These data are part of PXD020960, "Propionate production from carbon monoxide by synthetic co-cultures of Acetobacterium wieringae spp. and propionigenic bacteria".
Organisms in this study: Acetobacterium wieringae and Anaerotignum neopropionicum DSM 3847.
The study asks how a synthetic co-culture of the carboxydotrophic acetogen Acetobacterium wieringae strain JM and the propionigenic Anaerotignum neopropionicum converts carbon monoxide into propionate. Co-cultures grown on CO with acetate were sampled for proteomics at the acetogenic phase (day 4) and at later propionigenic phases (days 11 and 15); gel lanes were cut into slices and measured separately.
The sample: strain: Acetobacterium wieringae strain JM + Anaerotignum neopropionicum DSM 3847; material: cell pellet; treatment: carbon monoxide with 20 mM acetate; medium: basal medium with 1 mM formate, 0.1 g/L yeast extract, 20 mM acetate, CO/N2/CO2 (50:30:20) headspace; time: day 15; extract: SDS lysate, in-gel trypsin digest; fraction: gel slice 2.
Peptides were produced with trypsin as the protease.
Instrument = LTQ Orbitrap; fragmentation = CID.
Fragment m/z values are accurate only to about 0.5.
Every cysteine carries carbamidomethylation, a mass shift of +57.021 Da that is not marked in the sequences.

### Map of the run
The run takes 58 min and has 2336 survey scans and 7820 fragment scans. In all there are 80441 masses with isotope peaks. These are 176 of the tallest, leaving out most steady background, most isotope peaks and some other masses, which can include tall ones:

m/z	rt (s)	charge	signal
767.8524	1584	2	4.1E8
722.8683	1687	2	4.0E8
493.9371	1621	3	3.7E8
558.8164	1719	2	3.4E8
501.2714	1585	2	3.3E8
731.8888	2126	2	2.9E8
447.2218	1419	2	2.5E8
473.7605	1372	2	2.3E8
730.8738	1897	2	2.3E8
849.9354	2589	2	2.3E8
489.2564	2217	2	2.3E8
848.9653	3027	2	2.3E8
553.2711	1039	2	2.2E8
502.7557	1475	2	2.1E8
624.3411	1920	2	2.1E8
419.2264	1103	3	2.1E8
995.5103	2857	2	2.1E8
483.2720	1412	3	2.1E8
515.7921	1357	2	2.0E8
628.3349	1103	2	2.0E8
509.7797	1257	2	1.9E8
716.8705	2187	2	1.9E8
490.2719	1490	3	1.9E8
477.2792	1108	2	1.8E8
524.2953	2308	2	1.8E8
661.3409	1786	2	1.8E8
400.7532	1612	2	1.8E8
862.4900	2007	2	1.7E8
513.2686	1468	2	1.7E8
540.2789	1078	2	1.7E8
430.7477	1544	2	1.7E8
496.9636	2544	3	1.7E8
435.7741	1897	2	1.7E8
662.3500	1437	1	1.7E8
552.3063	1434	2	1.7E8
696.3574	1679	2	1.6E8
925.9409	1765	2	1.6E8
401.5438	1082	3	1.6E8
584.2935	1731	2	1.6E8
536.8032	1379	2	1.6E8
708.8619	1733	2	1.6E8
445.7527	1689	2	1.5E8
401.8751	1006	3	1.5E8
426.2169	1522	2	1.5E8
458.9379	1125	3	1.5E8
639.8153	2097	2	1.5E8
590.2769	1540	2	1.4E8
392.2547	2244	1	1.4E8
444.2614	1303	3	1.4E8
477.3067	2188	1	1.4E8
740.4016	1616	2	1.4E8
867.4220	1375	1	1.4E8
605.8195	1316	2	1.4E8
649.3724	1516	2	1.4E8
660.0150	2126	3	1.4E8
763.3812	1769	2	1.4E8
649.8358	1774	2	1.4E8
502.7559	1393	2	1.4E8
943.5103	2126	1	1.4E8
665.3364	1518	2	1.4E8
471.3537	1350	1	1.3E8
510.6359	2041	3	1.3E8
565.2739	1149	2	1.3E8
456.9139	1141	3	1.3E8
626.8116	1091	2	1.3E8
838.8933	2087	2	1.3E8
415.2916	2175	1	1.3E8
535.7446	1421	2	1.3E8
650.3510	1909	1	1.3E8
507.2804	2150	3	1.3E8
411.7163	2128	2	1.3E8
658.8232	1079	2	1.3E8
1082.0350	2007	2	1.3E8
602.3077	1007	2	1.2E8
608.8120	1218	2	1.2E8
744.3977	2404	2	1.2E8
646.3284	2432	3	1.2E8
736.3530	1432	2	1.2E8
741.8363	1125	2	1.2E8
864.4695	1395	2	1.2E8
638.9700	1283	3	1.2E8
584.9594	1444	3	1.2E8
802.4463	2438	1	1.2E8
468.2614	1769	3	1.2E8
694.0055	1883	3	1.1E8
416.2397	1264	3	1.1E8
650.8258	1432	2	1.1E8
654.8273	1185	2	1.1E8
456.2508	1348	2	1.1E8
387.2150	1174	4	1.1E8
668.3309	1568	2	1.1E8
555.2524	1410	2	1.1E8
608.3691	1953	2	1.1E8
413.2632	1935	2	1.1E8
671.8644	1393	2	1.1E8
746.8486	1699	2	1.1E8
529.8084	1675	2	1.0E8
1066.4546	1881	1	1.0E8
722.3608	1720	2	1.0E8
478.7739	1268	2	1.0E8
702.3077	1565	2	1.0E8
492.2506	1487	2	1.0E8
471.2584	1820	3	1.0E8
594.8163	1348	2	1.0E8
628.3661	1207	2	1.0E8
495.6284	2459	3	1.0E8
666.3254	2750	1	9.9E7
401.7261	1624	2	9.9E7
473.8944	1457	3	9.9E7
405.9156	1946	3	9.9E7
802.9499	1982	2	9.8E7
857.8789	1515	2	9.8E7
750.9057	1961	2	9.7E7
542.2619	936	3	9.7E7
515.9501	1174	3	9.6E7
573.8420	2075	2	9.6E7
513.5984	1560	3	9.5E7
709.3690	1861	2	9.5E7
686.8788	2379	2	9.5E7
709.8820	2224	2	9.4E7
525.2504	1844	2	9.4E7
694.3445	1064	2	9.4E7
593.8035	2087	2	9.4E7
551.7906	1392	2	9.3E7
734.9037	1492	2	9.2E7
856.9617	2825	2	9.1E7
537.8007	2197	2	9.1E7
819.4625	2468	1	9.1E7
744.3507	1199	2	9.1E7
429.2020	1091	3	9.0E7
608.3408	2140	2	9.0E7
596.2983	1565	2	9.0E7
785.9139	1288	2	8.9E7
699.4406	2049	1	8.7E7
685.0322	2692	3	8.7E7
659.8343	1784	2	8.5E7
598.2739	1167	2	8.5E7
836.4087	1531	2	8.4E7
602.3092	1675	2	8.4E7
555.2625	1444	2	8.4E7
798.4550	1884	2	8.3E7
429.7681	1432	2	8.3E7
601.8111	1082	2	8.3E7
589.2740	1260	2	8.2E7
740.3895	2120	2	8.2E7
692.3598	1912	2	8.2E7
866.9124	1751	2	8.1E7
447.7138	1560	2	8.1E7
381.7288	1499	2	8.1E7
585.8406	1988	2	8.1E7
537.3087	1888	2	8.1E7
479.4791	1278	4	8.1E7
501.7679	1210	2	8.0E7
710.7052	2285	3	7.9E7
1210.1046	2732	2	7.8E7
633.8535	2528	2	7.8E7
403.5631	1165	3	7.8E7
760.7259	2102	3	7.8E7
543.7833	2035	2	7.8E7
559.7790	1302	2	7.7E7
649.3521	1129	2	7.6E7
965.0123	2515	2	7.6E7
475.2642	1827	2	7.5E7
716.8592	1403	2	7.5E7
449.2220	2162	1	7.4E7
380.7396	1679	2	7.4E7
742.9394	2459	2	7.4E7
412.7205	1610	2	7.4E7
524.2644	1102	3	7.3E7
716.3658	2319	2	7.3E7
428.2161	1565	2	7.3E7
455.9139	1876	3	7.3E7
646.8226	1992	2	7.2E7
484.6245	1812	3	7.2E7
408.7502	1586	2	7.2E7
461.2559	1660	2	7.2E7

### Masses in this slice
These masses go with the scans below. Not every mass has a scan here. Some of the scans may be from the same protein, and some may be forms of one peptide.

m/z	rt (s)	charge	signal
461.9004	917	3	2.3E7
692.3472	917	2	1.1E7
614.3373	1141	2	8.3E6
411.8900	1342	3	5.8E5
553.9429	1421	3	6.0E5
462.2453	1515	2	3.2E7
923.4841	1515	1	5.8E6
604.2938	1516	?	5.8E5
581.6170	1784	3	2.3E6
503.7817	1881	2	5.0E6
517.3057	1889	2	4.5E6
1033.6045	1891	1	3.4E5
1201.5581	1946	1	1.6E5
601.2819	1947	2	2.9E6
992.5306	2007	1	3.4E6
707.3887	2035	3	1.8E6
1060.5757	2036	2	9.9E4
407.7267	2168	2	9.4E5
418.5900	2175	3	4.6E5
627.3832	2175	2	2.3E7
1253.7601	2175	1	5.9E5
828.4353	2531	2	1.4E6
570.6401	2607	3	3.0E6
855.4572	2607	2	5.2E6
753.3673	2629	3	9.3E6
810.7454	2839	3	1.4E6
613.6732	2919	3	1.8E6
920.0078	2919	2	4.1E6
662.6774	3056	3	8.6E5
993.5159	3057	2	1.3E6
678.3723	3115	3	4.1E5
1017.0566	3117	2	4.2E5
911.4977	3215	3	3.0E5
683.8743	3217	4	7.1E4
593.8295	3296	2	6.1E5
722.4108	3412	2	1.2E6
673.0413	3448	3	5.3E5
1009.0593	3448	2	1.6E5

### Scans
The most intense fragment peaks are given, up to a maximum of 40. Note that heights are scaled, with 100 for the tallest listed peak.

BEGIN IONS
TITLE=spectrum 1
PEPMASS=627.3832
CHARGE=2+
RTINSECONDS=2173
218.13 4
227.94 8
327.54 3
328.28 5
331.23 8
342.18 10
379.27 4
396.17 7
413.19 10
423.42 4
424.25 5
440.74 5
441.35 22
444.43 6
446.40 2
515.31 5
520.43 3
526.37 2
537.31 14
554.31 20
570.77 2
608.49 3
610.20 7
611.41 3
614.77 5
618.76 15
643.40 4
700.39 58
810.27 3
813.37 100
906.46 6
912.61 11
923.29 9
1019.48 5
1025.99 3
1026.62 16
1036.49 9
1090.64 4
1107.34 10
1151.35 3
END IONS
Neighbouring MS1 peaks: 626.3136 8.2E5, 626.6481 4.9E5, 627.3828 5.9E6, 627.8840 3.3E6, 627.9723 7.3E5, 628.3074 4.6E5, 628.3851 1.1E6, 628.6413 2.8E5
ID: INNVLGQALLAK (confidence 0.99)
From: Tryptophan synthase beta chain (trpB, A0A5D0WW25, Acetobacterium wieringae)
Peak labels: y8+ = 813.37, y7+ = 700.39, b4+ = 441.35, b5+ = 554.31, y10+ = 1026.62, b5-NH3+ = 537.31, y9+ = 912.61, b3+ = 342.18, b11+ = 1107.34, a4+ = 413.19, b10+ = 1036.49, b9+ = 923.29, y3+ = 331.23, b2+ = 227.94, y4+ = 444.43, b9-NH3+ = 906.46, y5+ = 515.31, b10-NH3+ = 1019.48, b4-NH3+ = 424.25, b11-NH3+ = 1090.64, y6+ = 643.40, y2+ = 218.13, b8+ = 810.27, a5+ = 526.37, y11++ = 570.77

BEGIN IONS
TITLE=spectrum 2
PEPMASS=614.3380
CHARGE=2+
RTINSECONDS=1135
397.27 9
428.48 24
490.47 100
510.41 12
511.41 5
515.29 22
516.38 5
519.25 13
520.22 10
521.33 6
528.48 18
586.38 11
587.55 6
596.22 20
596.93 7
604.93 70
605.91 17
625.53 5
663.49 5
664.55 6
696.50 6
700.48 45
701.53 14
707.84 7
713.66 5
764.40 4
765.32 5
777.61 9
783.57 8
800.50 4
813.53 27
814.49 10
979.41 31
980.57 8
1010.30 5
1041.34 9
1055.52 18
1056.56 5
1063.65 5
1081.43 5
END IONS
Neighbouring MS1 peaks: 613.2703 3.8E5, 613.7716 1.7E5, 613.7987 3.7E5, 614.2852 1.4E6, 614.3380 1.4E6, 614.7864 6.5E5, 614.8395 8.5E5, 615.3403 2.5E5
ID: TAGGQINASPLAK (confidence 0.99)
From: Dihydrolipoamide acetyltransferase component of pyruvate dehydrogenase complex (FXB42_03970, A0A5D0WTI9, Acetobacterium wieringae)
Peak labels: parent-H2O++ = 604.93, y7+ = 700.48, y8+ = 813.53, y4+ = 428.48, y5+ = 515.29, y11+ = 1055.52, y11++ or b6+ = 528.48, y7+ iso1 = 701.53, b6-H2O+ = 510.41, y6+ = 586.38, y8+ iso1 = 814.49, b5-H2O+ = 397.27, b8-NH3+ = 696.50, b7-NH3+ = 625.53, b12+ = 1081.43, b12-H2O+ = 1063.65, y11+ iso1 = 1056.56, y5+ iso1 = 516.38, b9+ = 800.50

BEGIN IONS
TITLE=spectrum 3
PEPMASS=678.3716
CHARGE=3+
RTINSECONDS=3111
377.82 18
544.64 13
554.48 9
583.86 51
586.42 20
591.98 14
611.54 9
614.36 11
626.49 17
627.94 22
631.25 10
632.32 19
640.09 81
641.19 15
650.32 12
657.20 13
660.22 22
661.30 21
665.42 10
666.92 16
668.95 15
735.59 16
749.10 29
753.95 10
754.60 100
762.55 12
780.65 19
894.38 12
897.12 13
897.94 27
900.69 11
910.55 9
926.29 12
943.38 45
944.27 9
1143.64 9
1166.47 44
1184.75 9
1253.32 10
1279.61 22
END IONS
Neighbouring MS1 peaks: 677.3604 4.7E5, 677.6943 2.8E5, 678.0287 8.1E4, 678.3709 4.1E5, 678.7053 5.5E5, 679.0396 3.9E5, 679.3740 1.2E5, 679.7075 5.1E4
ID: ATYPSTVLM[+15.9949]DAIPALVAGVK (confidence 0.60)
From: Histidinol dehydrogenase (hisD, A0A1F2PH36, Acetobacterium wieringae), if the peptide is right
Peak labels: y8+ = 754.60, b12++ = 640.09, b11++ = 583.86, b11+ = 1166.47, b12+ = 1279.61, y6+ = 586.42, y8++ = 377.82, y12-H2O++ = 591.98, y7+ or y13++ = 657.20, b18++ = 894.38

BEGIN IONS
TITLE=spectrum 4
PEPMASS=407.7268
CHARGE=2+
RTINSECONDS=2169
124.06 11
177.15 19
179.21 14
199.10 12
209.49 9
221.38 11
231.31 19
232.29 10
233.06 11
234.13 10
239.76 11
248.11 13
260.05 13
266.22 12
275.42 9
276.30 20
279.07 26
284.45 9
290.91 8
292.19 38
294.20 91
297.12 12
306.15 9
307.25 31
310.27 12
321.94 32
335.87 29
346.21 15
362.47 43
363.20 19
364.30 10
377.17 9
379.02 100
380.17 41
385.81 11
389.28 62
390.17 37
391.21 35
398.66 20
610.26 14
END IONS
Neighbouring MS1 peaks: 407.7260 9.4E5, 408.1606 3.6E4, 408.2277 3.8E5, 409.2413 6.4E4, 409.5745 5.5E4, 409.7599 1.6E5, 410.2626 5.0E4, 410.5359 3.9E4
ID: not identified

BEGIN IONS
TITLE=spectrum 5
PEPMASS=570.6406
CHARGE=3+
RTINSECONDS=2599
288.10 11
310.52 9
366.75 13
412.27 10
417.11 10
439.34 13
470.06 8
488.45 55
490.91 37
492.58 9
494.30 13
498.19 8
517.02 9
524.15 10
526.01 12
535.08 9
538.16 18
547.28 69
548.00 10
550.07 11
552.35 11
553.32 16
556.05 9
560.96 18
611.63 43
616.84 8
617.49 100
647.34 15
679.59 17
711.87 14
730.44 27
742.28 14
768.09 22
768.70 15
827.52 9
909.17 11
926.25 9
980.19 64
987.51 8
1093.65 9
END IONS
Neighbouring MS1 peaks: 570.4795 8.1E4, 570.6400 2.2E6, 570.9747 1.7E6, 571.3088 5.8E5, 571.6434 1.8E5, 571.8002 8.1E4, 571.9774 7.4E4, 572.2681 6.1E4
ID: LIANPDVADAIEAEIR (confidence 0.99)
From: Protein RecA (recA, A0A1F2PDI5, Acetobacterium wieringae)
Peak labels: y5+ = 617.49, b11++ = 547.28, b10+ = 980.19, y4+ = 488.45, b12++ = 611.63, b10++ = 490.91, y6+ = 730.44, b11-H2O++ = 538.16, b15++ = 768.70, b13++ = 647.34, y14++ = 742.28, b14++ = 711.87, y9++ = 494.30, y2+ = 288.10, y3+ = 417.11, b4+ = 412.27, b11+ = 1093.65, y9+ = 987.51

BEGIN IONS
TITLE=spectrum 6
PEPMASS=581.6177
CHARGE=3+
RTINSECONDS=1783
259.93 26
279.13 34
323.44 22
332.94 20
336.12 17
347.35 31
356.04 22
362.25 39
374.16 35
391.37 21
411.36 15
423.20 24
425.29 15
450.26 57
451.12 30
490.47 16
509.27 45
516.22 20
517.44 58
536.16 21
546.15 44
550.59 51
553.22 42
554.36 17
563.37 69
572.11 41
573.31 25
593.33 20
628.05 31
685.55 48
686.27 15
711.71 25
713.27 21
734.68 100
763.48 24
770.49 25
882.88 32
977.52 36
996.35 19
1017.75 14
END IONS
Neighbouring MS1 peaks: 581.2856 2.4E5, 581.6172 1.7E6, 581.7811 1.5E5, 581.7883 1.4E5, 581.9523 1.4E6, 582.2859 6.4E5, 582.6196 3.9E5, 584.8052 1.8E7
ID: CNVDASTLLAGDHELK (confidence 0.55)
From: GH26 domain-containing protein (CLNEO_16160, A0A136WF65, Anaerotignum neopropionicum), if the peptide is right
Peak labels: y14++ = 734.68, y13++ = 685.55, b3+ = 374.16, y12++ = 628.05, b3-H2O+ = 356.04, y14+++ = 490.47

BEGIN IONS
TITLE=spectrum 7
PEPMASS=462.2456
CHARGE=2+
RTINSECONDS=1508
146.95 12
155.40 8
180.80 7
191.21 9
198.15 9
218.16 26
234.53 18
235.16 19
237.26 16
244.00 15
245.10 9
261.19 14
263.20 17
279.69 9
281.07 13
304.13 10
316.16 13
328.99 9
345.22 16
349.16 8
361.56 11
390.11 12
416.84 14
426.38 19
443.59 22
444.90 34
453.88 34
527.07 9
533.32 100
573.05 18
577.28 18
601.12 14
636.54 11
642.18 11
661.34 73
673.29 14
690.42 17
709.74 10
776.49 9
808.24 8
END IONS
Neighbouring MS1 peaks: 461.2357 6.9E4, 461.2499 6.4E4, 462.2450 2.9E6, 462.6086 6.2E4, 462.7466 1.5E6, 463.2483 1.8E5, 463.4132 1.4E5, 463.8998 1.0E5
ID: DFQSVISK (confidence 0.98)
From: Tryptophan synthase beta chain (trpB, A0A5D0WW25, Acetobacterium wieringae)
Peak labels: y5+ = 533.32, y6+ = 661.34, a2+ = 235.16, b5+ = 577.28, b2+ = 263.20, b6+ = 690.42, b6-NH3+ = 673.29, y1+ = 146.95, y7+ = 808.24

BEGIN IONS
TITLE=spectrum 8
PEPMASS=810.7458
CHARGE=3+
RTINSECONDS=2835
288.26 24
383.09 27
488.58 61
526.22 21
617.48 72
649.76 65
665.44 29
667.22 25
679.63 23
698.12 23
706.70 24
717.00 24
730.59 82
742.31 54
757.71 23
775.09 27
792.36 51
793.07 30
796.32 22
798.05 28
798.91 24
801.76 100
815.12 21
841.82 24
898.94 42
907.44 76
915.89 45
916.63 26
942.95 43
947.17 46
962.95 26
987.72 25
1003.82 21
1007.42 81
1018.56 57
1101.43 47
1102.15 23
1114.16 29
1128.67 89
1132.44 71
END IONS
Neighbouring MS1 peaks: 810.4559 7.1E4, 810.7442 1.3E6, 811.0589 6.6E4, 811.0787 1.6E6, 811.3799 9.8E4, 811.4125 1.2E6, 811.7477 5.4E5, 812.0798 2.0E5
Compared with scan 5, the neutral mass is about 720.32 Da heavier. The peaks in common include scan 5's y2+, y4+, y5+, y6+, y9+ and y14++. Moved by the same mass, divided by the ion's charge: that scan's b11++ to 907.44 (b17++ here), b13++ to 1007.42 (b19++ here), b15++ to 1128.67 (b21++ here).
ID: DNSKEFLIANPDVADAIEAEIR (confidence 0.99)
From: Protein RecA (recA, A0A1F2PDI5, Acetobacterium wieringae)
Peak labels: y7+ = 801.76, b21++ = 1128.67, y6+ = 730.59, b19++ = 1007.42, b17++ = 907.44, y5+ = 617.48, y12++ = 649.76, y4+ = 488.58, b9+ = 1018.56, y14++ = 742.31, y20++ = 1101.43, y8+ = 916.63, y9+ = 987.72, y2+ = 288.26, y13-H2O++ = 698.12

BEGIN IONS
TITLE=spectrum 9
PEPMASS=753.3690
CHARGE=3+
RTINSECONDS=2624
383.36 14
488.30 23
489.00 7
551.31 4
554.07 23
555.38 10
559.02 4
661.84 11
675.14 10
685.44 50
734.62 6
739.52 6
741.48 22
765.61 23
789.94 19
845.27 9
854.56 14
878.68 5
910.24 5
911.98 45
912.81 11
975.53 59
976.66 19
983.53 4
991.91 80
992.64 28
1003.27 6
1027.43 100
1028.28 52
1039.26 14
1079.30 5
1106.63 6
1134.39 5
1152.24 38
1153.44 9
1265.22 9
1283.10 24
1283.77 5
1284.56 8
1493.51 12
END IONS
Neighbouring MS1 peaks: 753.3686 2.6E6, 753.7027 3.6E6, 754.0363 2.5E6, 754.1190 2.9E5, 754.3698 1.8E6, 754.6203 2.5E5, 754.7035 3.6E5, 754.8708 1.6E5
ID: not identified

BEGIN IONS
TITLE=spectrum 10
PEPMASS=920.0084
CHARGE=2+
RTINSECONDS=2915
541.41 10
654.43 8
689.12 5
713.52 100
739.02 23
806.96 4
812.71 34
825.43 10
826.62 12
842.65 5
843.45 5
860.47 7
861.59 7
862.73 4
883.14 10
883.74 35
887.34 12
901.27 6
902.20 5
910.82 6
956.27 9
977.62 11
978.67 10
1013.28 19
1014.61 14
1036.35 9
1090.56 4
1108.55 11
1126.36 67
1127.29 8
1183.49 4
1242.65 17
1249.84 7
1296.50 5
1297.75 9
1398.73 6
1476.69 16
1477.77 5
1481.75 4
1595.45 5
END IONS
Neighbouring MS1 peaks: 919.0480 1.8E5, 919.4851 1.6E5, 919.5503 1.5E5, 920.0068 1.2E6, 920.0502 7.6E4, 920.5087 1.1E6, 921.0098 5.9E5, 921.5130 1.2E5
ID: VLIDGVDLMGLPEAQLR (confidence 0.90)
From: Methionine import ATP-binding protein MetN (metN_2, A0A136WE88, Anaerotignum neopropionicum)
Peak labels: y6+ = 713.52, b11+ = 1126.36, y8+ = 883.74, b10+ = 1013.28, y11+ = 1242.65, y9+ = 1014.61, y7+ = 826.62, b11-H2O+ = 1108.55, b8+ = 825.43, b9+ = 956.27, b11+ iso1 = 1127.29, y16-H2O++ = 861.59, y13+ = 1398.73, parent-H2O++ = 910.82

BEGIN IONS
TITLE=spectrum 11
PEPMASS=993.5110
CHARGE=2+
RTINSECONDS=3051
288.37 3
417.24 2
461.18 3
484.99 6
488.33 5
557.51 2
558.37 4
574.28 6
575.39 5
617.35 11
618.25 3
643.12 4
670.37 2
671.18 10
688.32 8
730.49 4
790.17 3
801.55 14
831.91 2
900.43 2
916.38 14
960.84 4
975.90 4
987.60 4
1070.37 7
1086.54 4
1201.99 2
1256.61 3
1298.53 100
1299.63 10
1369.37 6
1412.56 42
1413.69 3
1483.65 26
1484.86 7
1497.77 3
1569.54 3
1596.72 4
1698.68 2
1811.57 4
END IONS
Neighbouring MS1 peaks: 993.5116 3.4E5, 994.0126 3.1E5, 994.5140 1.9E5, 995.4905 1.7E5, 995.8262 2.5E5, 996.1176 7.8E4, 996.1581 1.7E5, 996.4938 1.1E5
Against scan 5, the neutral mass is about 276.11 Da heavier. The peaks in common include that scan's y2+, y3+, y4+, y5+, y6+ and y9+. Shifted by that mass: that scan's b4+ to 688.32 (b6+ here), b10+ to 1256.61 (b12+ here).
ID: EFLIANPDVADAIEAEIR (confidence 0.99)
From: Protein RecA (recA, A0A1F2PDI5, Acetobacterium wieringae)
Peak labels: y12+ = 1298.53, y13+ = 1412.56, y14+ = 1483.65, y7+ = 801.55, y8+ = 916.38, y5+ = 617.35, y12+ iso1 = 1299.63, b6-NH3+ = 671.18, b6+ = 688.32, b10+ = 1070.37, b5+ = 574.28, y4+ = 488.33, y10+ = 1086.54, y15+ = 1596.72, y9+ = 987.60, y6+ = 730.49, y13+ iso1 = 1413.69, b15+ = 1569.54, y5+ iso1 = 618.25, b12+ = 1256.61, y2+ = 288.37, b8+ = 900.43, b16+ = 1698.68, b6-H2O+ = 670.37, y3+ = 417.24

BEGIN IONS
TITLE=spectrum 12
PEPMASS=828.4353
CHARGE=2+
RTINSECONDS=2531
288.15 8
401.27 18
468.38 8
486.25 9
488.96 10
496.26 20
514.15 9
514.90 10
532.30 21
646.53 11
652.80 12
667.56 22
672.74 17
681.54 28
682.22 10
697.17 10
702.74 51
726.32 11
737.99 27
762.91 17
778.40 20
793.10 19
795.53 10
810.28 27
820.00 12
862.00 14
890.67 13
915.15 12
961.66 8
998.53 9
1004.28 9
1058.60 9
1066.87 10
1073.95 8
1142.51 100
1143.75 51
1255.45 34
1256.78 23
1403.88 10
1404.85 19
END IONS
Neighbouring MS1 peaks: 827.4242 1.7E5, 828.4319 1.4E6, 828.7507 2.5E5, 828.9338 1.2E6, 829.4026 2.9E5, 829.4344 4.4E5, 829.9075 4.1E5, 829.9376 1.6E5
ID: TEGIIPAIESAHAIAY (confidence 0.99)
From: Tryptophan synthase beta chain (trpB, A0A5D0WW25, Acetobacterium wieringae)
Peak labels: y11+ = 1142.51, b14++ = 702.74, y12+ = 1255.45, b15++ = 737.99, b5-H2O+ = 496.26, b4+ = 401.27, b8+ = 795.53, b7+ = 682.22, b14+ = 1403.88, a5+ = 486.25, b5+ = 514.15, b3+ = 288.15

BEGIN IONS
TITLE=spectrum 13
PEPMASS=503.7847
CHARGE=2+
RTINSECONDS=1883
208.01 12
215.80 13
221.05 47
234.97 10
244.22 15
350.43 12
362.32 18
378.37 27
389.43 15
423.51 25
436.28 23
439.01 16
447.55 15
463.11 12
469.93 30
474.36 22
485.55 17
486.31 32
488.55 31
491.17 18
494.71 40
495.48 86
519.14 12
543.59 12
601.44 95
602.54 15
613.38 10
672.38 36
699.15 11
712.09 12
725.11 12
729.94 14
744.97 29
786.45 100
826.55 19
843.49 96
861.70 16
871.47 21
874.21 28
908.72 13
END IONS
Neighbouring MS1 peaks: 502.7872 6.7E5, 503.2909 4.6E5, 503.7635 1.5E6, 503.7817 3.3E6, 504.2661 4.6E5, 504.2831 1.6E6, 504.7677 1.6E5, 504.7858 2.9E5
ID: YGNAIDILK (confidence 0.80)
From: GH26 domain-containing protein (CLNEO_16160, A0A136WF65, Anaerotignum neopropionicum), if the peptide is right
Peak labels: y7+ = 786.45, y8+ = 843.49, y5+ = 601.44, b2+ = 221.05, parent-H2O++ = 494.71, y6+ = 672.38, y5+ iso1 = 602.54, b5+ = 519.14

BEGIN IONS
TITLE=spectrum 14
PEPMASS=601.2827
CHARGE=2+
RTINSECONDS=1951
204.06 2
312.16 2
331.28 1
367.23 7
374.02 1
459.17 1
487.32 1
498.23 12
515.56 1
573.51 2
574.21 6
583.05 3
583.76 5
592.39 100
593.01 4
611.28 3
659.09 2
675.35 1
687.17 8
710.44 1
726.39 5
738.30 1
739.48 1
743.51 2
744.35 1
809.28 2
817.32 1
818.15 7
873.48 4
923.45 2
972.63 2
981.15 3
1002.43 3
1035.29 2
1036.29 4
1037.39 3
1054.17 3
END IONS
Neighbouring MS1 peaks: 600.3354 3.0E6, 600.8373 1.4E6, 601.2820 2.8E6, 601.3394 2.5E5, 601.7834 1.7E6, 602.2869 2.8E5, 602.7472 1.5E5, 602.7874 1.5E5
ID: QAEFDIMYGK (confidence 0.99)
From: Protein RecA (recA, A0A1F2PDI5, Acetobacterium wieringae)
Peak labels: parent-H2O++ = 592.39, y4+ = 498.23, b6-NH3+ = 687.17, y3+ = 367.23, b5-NH3+ = 574.21, y6+ = 726.39, y7+ = 873.48, y5+ = 611.28, y8+ = 1002.43, b7-H2O+ = 817.32, b4-NH3+ = 459.17

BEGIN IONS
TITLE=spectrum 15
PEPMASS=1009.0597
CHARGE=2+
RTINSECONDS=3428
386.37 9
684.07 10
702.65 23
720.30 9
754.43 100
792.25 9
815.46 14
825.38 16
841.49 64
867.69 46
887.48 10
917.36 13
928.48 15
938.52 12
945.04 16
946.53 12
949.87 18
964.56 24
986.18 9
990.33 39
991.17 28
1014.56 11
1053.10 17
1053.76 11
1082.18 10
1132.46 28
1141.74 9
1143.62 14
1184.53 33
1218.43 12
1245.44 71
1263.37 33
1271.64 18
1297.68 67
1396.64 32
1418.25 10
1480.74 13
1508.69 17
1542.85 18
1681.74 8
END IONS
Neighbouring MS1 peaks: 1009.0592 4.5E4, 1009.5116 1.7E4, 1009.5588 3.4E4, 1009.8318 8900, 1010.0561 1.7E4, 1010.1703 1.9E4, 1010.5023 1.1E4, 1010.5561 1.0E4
ID: ATYPSTVLMDAIPALVAGVK (confidence 0.90)
From: Histidinol dehydrogenase (hisD, A0A1F2PH36, Acetobacterium wieringae)
Peak labels: y8+ = 754.43, b12-H2O+ = 1245.44, y13+ = 1297.68, y17++ = 841.49, y9+ = 867.69, y12+ = 1184.53, b12+ = 1263.37, y14+ = 1396.64, b11-H2O+ = 1132.46, b9+ = 964.56, b8-H2O+ = 815.46, y15-NH3+ = 1480.74, y10+ = 938.52, b9-H2O+ = 946.53, y11+ = 1053.76, b7+ = 720.30, y17+ = 1681.74

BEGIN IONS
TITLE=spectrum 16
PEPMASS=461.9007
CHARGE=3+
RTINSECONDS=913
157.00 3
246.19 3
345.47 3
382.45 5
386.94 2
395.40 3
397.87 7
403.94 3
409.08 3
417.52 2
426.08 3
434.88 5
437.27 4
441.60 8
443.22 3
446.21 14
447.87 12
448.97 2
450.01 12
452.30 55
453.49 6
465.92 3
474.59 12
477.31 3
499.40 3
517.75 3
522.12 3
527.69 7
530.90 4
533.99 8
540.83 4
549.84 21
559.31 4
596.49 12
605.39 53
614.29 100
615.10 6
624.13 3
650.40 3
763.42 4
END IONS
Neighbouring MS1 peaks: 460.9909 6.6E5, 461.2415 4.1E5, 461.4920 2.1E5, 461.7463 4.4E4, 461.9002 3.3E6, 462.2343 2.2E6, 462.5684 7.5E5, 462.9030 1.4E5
ID: GVETEEHAATIAR (confidence 0.99)
From: Tryptophan synthase beta chain (trpB, A0A5D0WW25, Acetobacterium wieringae)
Peak labels: y11++ = 614.29, b12++ = 605.39, y10++ = 549.84, b12-H2O++ = 596.49, y8++ = 434.88, y9++ = 499.40, b2+ = 157.00, y2+ = 246.19

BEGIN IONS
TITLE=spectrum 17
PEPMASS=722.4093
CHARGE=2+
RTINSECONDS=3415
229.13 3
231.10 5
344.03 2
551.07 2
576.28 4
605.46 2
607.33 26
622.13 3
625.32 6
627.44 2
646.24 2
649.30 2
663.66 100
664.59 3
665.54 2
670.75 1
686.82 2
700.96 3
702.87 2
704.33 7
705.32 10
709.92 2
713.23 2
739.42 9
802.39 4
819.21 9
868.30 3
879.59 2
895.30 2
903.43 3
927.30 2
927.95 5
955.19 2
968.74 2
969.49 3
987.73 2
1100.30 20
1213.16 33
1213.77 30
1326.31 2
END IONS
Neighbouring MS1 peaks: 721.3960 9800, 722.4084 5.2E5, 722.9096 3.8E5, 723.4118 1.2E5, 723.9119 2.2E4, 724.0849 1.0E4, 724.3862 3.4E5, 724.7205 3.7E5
ID: IGEYLENPALLLV (confidence 0.99)
From: Dihydrolipoamide acetyltransferase component of pyruvate dehydrogenase complex (FXB42_03970, A0A5D0WTI9, Acetobacterium wieringae)
Peak labels: b11+ = 1213.16, y6-H2O+ = 607.33, b10+ = 1100.30, b6+ = 705.32, y7+ = 739.42, b7+ = 819.21, y6+ = 625.32, y2+ = 231.10, b5+ = 576.28, b7-NH3+ = 802.39, b9-H2O+ = 969.49, y8+ = 868.30, y3+ = 344.03

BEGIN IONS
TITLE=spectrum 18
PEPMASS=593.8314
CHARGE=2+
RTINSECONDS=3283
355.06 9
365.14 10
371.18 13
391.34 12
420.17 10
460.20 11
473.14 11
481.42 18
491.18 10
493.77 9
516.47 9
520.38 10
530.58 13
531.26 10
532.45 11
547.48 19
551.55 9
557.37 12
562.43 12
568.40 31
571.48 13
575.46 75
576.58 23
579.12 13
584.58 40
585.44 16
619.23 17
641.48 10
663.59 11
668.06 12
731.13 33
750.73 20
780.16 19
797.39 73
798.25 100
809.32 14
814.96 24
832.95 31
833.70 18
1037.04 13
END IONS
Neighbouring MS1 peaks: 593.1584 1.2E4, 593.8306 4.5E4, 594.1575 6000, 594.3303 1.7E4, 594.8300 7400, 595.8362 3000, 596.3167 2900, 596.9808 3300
ID: unknown

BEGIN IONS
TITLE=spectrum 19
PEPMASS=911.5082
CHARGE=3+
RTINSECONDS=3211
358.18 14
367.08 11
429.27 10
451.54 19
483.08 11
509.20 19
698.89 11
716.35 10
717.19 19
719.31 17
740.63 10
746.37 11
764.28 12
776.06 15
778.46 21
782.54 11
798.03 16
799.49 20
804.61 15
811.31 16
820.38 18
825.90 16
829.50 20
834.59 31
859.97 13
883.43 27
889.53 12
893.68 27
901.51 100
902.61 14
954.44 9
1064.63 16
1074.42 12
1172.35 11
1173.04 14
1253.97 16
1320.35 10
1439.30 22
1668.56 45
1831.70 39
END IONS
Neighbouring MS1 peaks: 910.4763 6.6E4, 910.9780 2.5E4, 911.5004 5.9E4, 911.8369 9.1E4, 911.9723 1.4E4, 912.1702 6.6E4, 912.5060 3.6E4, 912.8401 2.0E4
ID: ILSLLELVGLSDKTDAYPSQLSGGQK (confidence 0.90)
From: Methionine import ATP-binding protein MetN (metN_2, A0A136WE88, Anaerotignum neopropionicum)
Peak labels: y9+ = 901.51, b17+ = 1831.70, b16++ = 834.59, y9-H2O+ = 883.43, b15++ = 799.49, y7+ = 717.19, y9++ = 451.54, y15++ = 798.03, y10+ = 1064.63, b16-H2O++ = 825.90, y24++ or b12+ = 1253.97, y8+ = 804.61, b22++ = 1173.04, y9+ iso1 = 902.61, b7+ = 782.54, y14++ = 740.63

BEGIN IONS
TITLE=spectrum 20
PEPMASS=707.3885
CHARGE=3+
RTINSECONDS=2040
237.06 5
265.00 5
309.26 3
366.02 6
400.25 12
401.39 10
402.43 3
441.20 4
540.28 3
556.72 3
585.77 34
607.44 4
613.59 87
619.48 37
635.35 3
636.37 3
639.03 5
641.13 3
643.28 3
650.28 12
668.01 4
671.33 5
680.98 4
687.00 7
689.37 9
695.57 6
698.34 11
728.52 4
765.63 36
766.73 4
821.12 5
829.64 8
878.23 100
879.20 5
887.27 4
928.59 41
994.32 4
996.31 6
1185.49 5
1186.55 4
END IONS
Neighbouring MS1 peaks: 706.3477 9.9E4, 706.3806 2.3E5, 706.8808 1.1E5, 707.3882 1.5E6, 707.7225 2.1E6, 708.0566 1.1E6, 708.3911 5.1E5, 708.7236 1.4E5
ID: TYTPQPGVILGQHITPIER (confidence 0.90)
From: Histidinol dehydrogenase (hisD, A0A1F2PH36, Acetobacterium wieringae)
Peak labels: y16++ = 878.23, y17-H2O+++ = 613.59, y17++ = 928.59, y17+++ or b12-H2O++ = 619.48, y14++ = 765.63, y16+++ = 585.77, y3-NH3+ = 400.25, y15++ = 829.64, b3+ = 366.02, y11++ = 639.03, a2+ = 237.06, b6-NH3+ = 671.33, b2+ = 265.00, y6+ = 728.52

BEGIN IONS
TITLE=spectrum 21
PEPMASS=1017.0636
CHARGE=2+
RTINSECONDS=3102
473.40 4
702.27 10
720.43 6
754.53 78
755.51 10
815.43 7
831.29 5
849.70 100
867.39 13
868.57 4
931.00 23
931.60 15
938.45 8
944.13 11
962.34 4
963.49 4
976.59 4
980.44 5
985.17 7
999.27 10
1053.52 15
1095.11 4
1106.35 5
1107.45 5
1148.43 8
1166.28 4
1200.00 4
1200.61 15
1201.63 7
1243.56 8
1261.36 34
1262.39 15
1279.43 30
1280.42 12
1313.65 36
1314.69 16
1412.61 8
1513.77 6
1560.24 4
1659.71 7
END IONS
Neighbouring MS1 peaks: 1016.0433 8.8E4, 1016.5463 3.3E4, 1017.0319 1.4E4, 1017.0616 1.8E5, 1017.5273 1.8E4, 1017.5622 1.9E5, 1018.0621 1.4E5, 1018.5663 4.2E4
Compared with scan 15, the neutral mass is about 16.01 Da heavier. Shared peaks include that scan's y8+, y9+, y10+ and y11+. Shifted by that mass: scan 15's b9+ to 980.44, b12+ to 1279.43, y12+ to 1200.61, y13+ to 1313.65, y14+ to 1412.61.
ID: ATYPSTVLM[+15.9949]DAIPALVAGVK (confidence 0.90)
From: Histidinol dehydrogenase (hisD, A0A1F2PH36, Acetobacterium wieringae)
Peak labels: y17++ = 849.70, y8+ = 754.53, y13+ = 1313.65, b12-H2O+ = 1261.36, b12+ = 1279.43, y18++ = 931.00, y13+ iso1 = 1314.69, y12+ = 1200.61, b12-H2O+ iso1 = 1262.39, y11+ = 1053.52, y9+ = 867.39, b12+ iso1 = 1280.42, b7-H2O+ = 702.27, y8+ iso1 = 755.51, y14+ = 1412.61, b11-H2O+ = 1148.43, y10+ = 938.45, y12+ iso1 = 1201.63, b16+ = 1659.71, b8-H2O+ = 815.43, y15+ = 1513.77, b9+ = 980.44, b11+ = 1166.28, b9-H2O+ = 962.34, y9+ iso1 = 868.57

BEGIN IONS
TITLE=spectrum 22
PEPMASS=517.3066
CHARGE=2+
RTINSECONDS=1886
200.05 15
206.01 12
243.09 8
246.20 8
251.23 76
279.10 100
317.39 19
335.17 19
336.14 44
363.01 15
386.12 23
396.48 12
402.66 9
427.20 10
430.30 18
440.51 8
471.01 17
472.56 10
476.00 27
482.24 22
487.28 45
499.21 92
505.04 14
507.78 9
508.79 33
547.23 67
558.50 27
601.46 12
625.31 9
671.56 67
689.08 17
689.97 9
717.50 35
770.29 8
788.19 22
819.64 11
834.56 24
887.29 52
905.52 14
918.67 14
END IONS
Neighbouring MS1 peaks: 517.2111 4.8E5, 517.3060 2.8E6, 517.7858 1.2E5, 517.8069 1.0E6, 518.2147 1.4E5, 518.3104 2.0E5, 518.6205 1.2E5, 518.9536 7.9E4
ID: QAYIKIANI (confidence 0.99)
From: GH26 domain-containing protein (CLNEO_16160, A0A136WF65, Anaerotignum neopropionicum)
Peak labels: y6+ = 671.56, y6++ = 336.14, b6+ = 717.50, y5+ = 558.50, y7+ = 834.56, a3+ = 335.17, y3+ = 317.39, y4+ = 430.30, b3+ = 363.01, b2+ = 200.05, y8+ = 905.52, y2+ = 246.20

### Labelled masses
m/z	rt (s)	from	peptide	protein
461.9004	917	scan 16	GVETEEHAATIAR	trpB
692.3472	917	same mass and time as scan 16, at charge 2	GVETEEHAATIAR	trpB
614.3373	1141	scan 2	TAGGQINASPLAK	Dihydrolipoamide acetyltransferase component of pyruvate dehydrogenase complex (A0A5D0WTI9)
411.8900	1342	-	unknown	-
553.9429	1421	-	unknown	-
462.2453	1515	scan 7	DFQSVISK	trpB
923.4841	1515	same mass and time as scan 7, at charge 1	DFQSVISK	trpB
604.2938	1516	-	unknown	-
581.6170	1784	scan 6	CNVDASTLLAGDHELK (uncertain)	GH26 domain-containing protein (A0A136WF65), if the peptide is right
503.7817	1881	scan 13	YGNAIDILK (uncertain)	GH26 domain-containing protein (A0A136WF65), if the peptide is right
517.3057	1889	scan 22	QAYIKIANI	GH26 domain-containing protein (A0A136WF65)
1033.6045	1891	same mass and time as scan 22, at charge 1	QAYIKIANI	GH26 domain-containing protein (A0A136WF65)
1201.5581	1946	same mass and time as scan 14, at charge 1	QAEFDIMYGK	recA
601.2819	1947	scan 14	QAEFDIMYGK	recA
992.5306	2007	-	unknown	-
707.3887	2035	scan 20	TYTPQPGVILGQHITPIER	hisD
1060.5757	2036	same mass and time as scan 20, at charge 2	TYTPQPGVILGQHITPIER	hisD
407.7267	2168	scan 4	unknown	-
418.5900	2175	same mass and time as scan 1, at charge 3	INNVLGQALLAK	trpB
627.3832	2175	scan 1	INNVLGQALLAK	trpB
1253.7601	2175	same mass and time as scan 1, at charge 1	INNVLGQALLAK	trpB
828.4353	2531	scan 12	TEGIIPAIESAHAIAY	trpB
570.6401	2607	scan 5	LIANPDVADAIEAEIR	recA
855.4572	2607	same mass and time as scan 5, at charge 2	LIANPDVADAIEAEIR	recA
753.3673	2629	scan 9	unknown	-
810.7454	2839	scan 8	DNSKEFLIANPDVADAIEAEIR	recA
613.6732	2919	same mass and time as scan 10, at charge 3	VLIDGVDLMGLPEAQLR	Methionine import ATP-binding protein MetN (A0A136WE88)
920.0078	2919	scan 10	VLIDGVDLMGLPEAQLR	Methionine import ATP-binding protein MetN (A0A136WE88)
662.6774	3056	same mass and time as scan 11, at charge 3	EFLIANPDVADAIEAEIR	recA
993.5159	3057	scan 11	EFLIANPDVADAIEAEIR	recA
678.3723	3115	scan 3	ATYPSTVLM[+15.9949]DAIPALVAGVK (uncertain)	hisD, if the peptide is right
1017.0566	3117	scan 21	ATYPSTVLM[+15.9949]DAIPALVAGVK	hisD
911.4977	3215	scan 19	ILSLLELVGLSDKTDAYPSQLSGGQK	Methionine import ATP-binding protein MetN (A0A136WE88)
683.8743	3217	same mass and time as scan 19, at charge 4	ILSLLELVGLSDKTDAYPSQLSGGQK	Methionine import ATP-binding protein MetN (A0A136WE88)
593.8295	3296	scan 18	unknown	-
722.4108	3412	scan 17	IGEYLENPALLLV	Dihydrolipoamide acetyltransferase component of pyruvate dehydrogenase complex (A0A5D0WTI9)
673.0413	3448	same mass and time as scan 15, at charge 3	ATYPSTVLMDAIPALVAGVK	hisD
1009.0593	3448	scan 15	ATYPSTVLMDAIPALVAGVK	hisD

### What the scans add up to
- Scans 1, 7, 12 and 16: 4 peptides of Tryptophan synthase beta chain (trpB, A0A5D0WW25, Acetobacterium wieringae). These scans cover residues 86-97, 201-208, 259-271 and 340-355 of its 394 residues.
- Scans 2 and 17: 2 peptides of Dihydrolipoamide acetyltransferase component of pyruvate dehydrogenase complex (FXB42_03970, A0A5D0WTI9, Acetobacterium wieringae). These scans cover residues 113-125 and 424-436 of its 436 residues.
- Scans 5, 8, 11 and 14: 4 peptides of Protein RecA (recA, A0A1F2PDI5, Acetobacterium wieringae). These scans cover residues 267-276 and 313-334 of its 360 residues.
- Scans 10 and 19: 2 peptides of Methionine import ATP-binding protein MetN (metN_2, A0A136WE88, Anaerotignum neopropionicum). These scans cover residues 62-78 and 121-146 of its 343 residues.
- Scans 15, 20 and 21: 2 peptides of Histidinol dehydrogenase (hisD, A0A1F2PH36, Acetobacterium wieringae). These scans cover residues 102-120 and 130-149 of its 426 residues. Scan 3 may belong here too.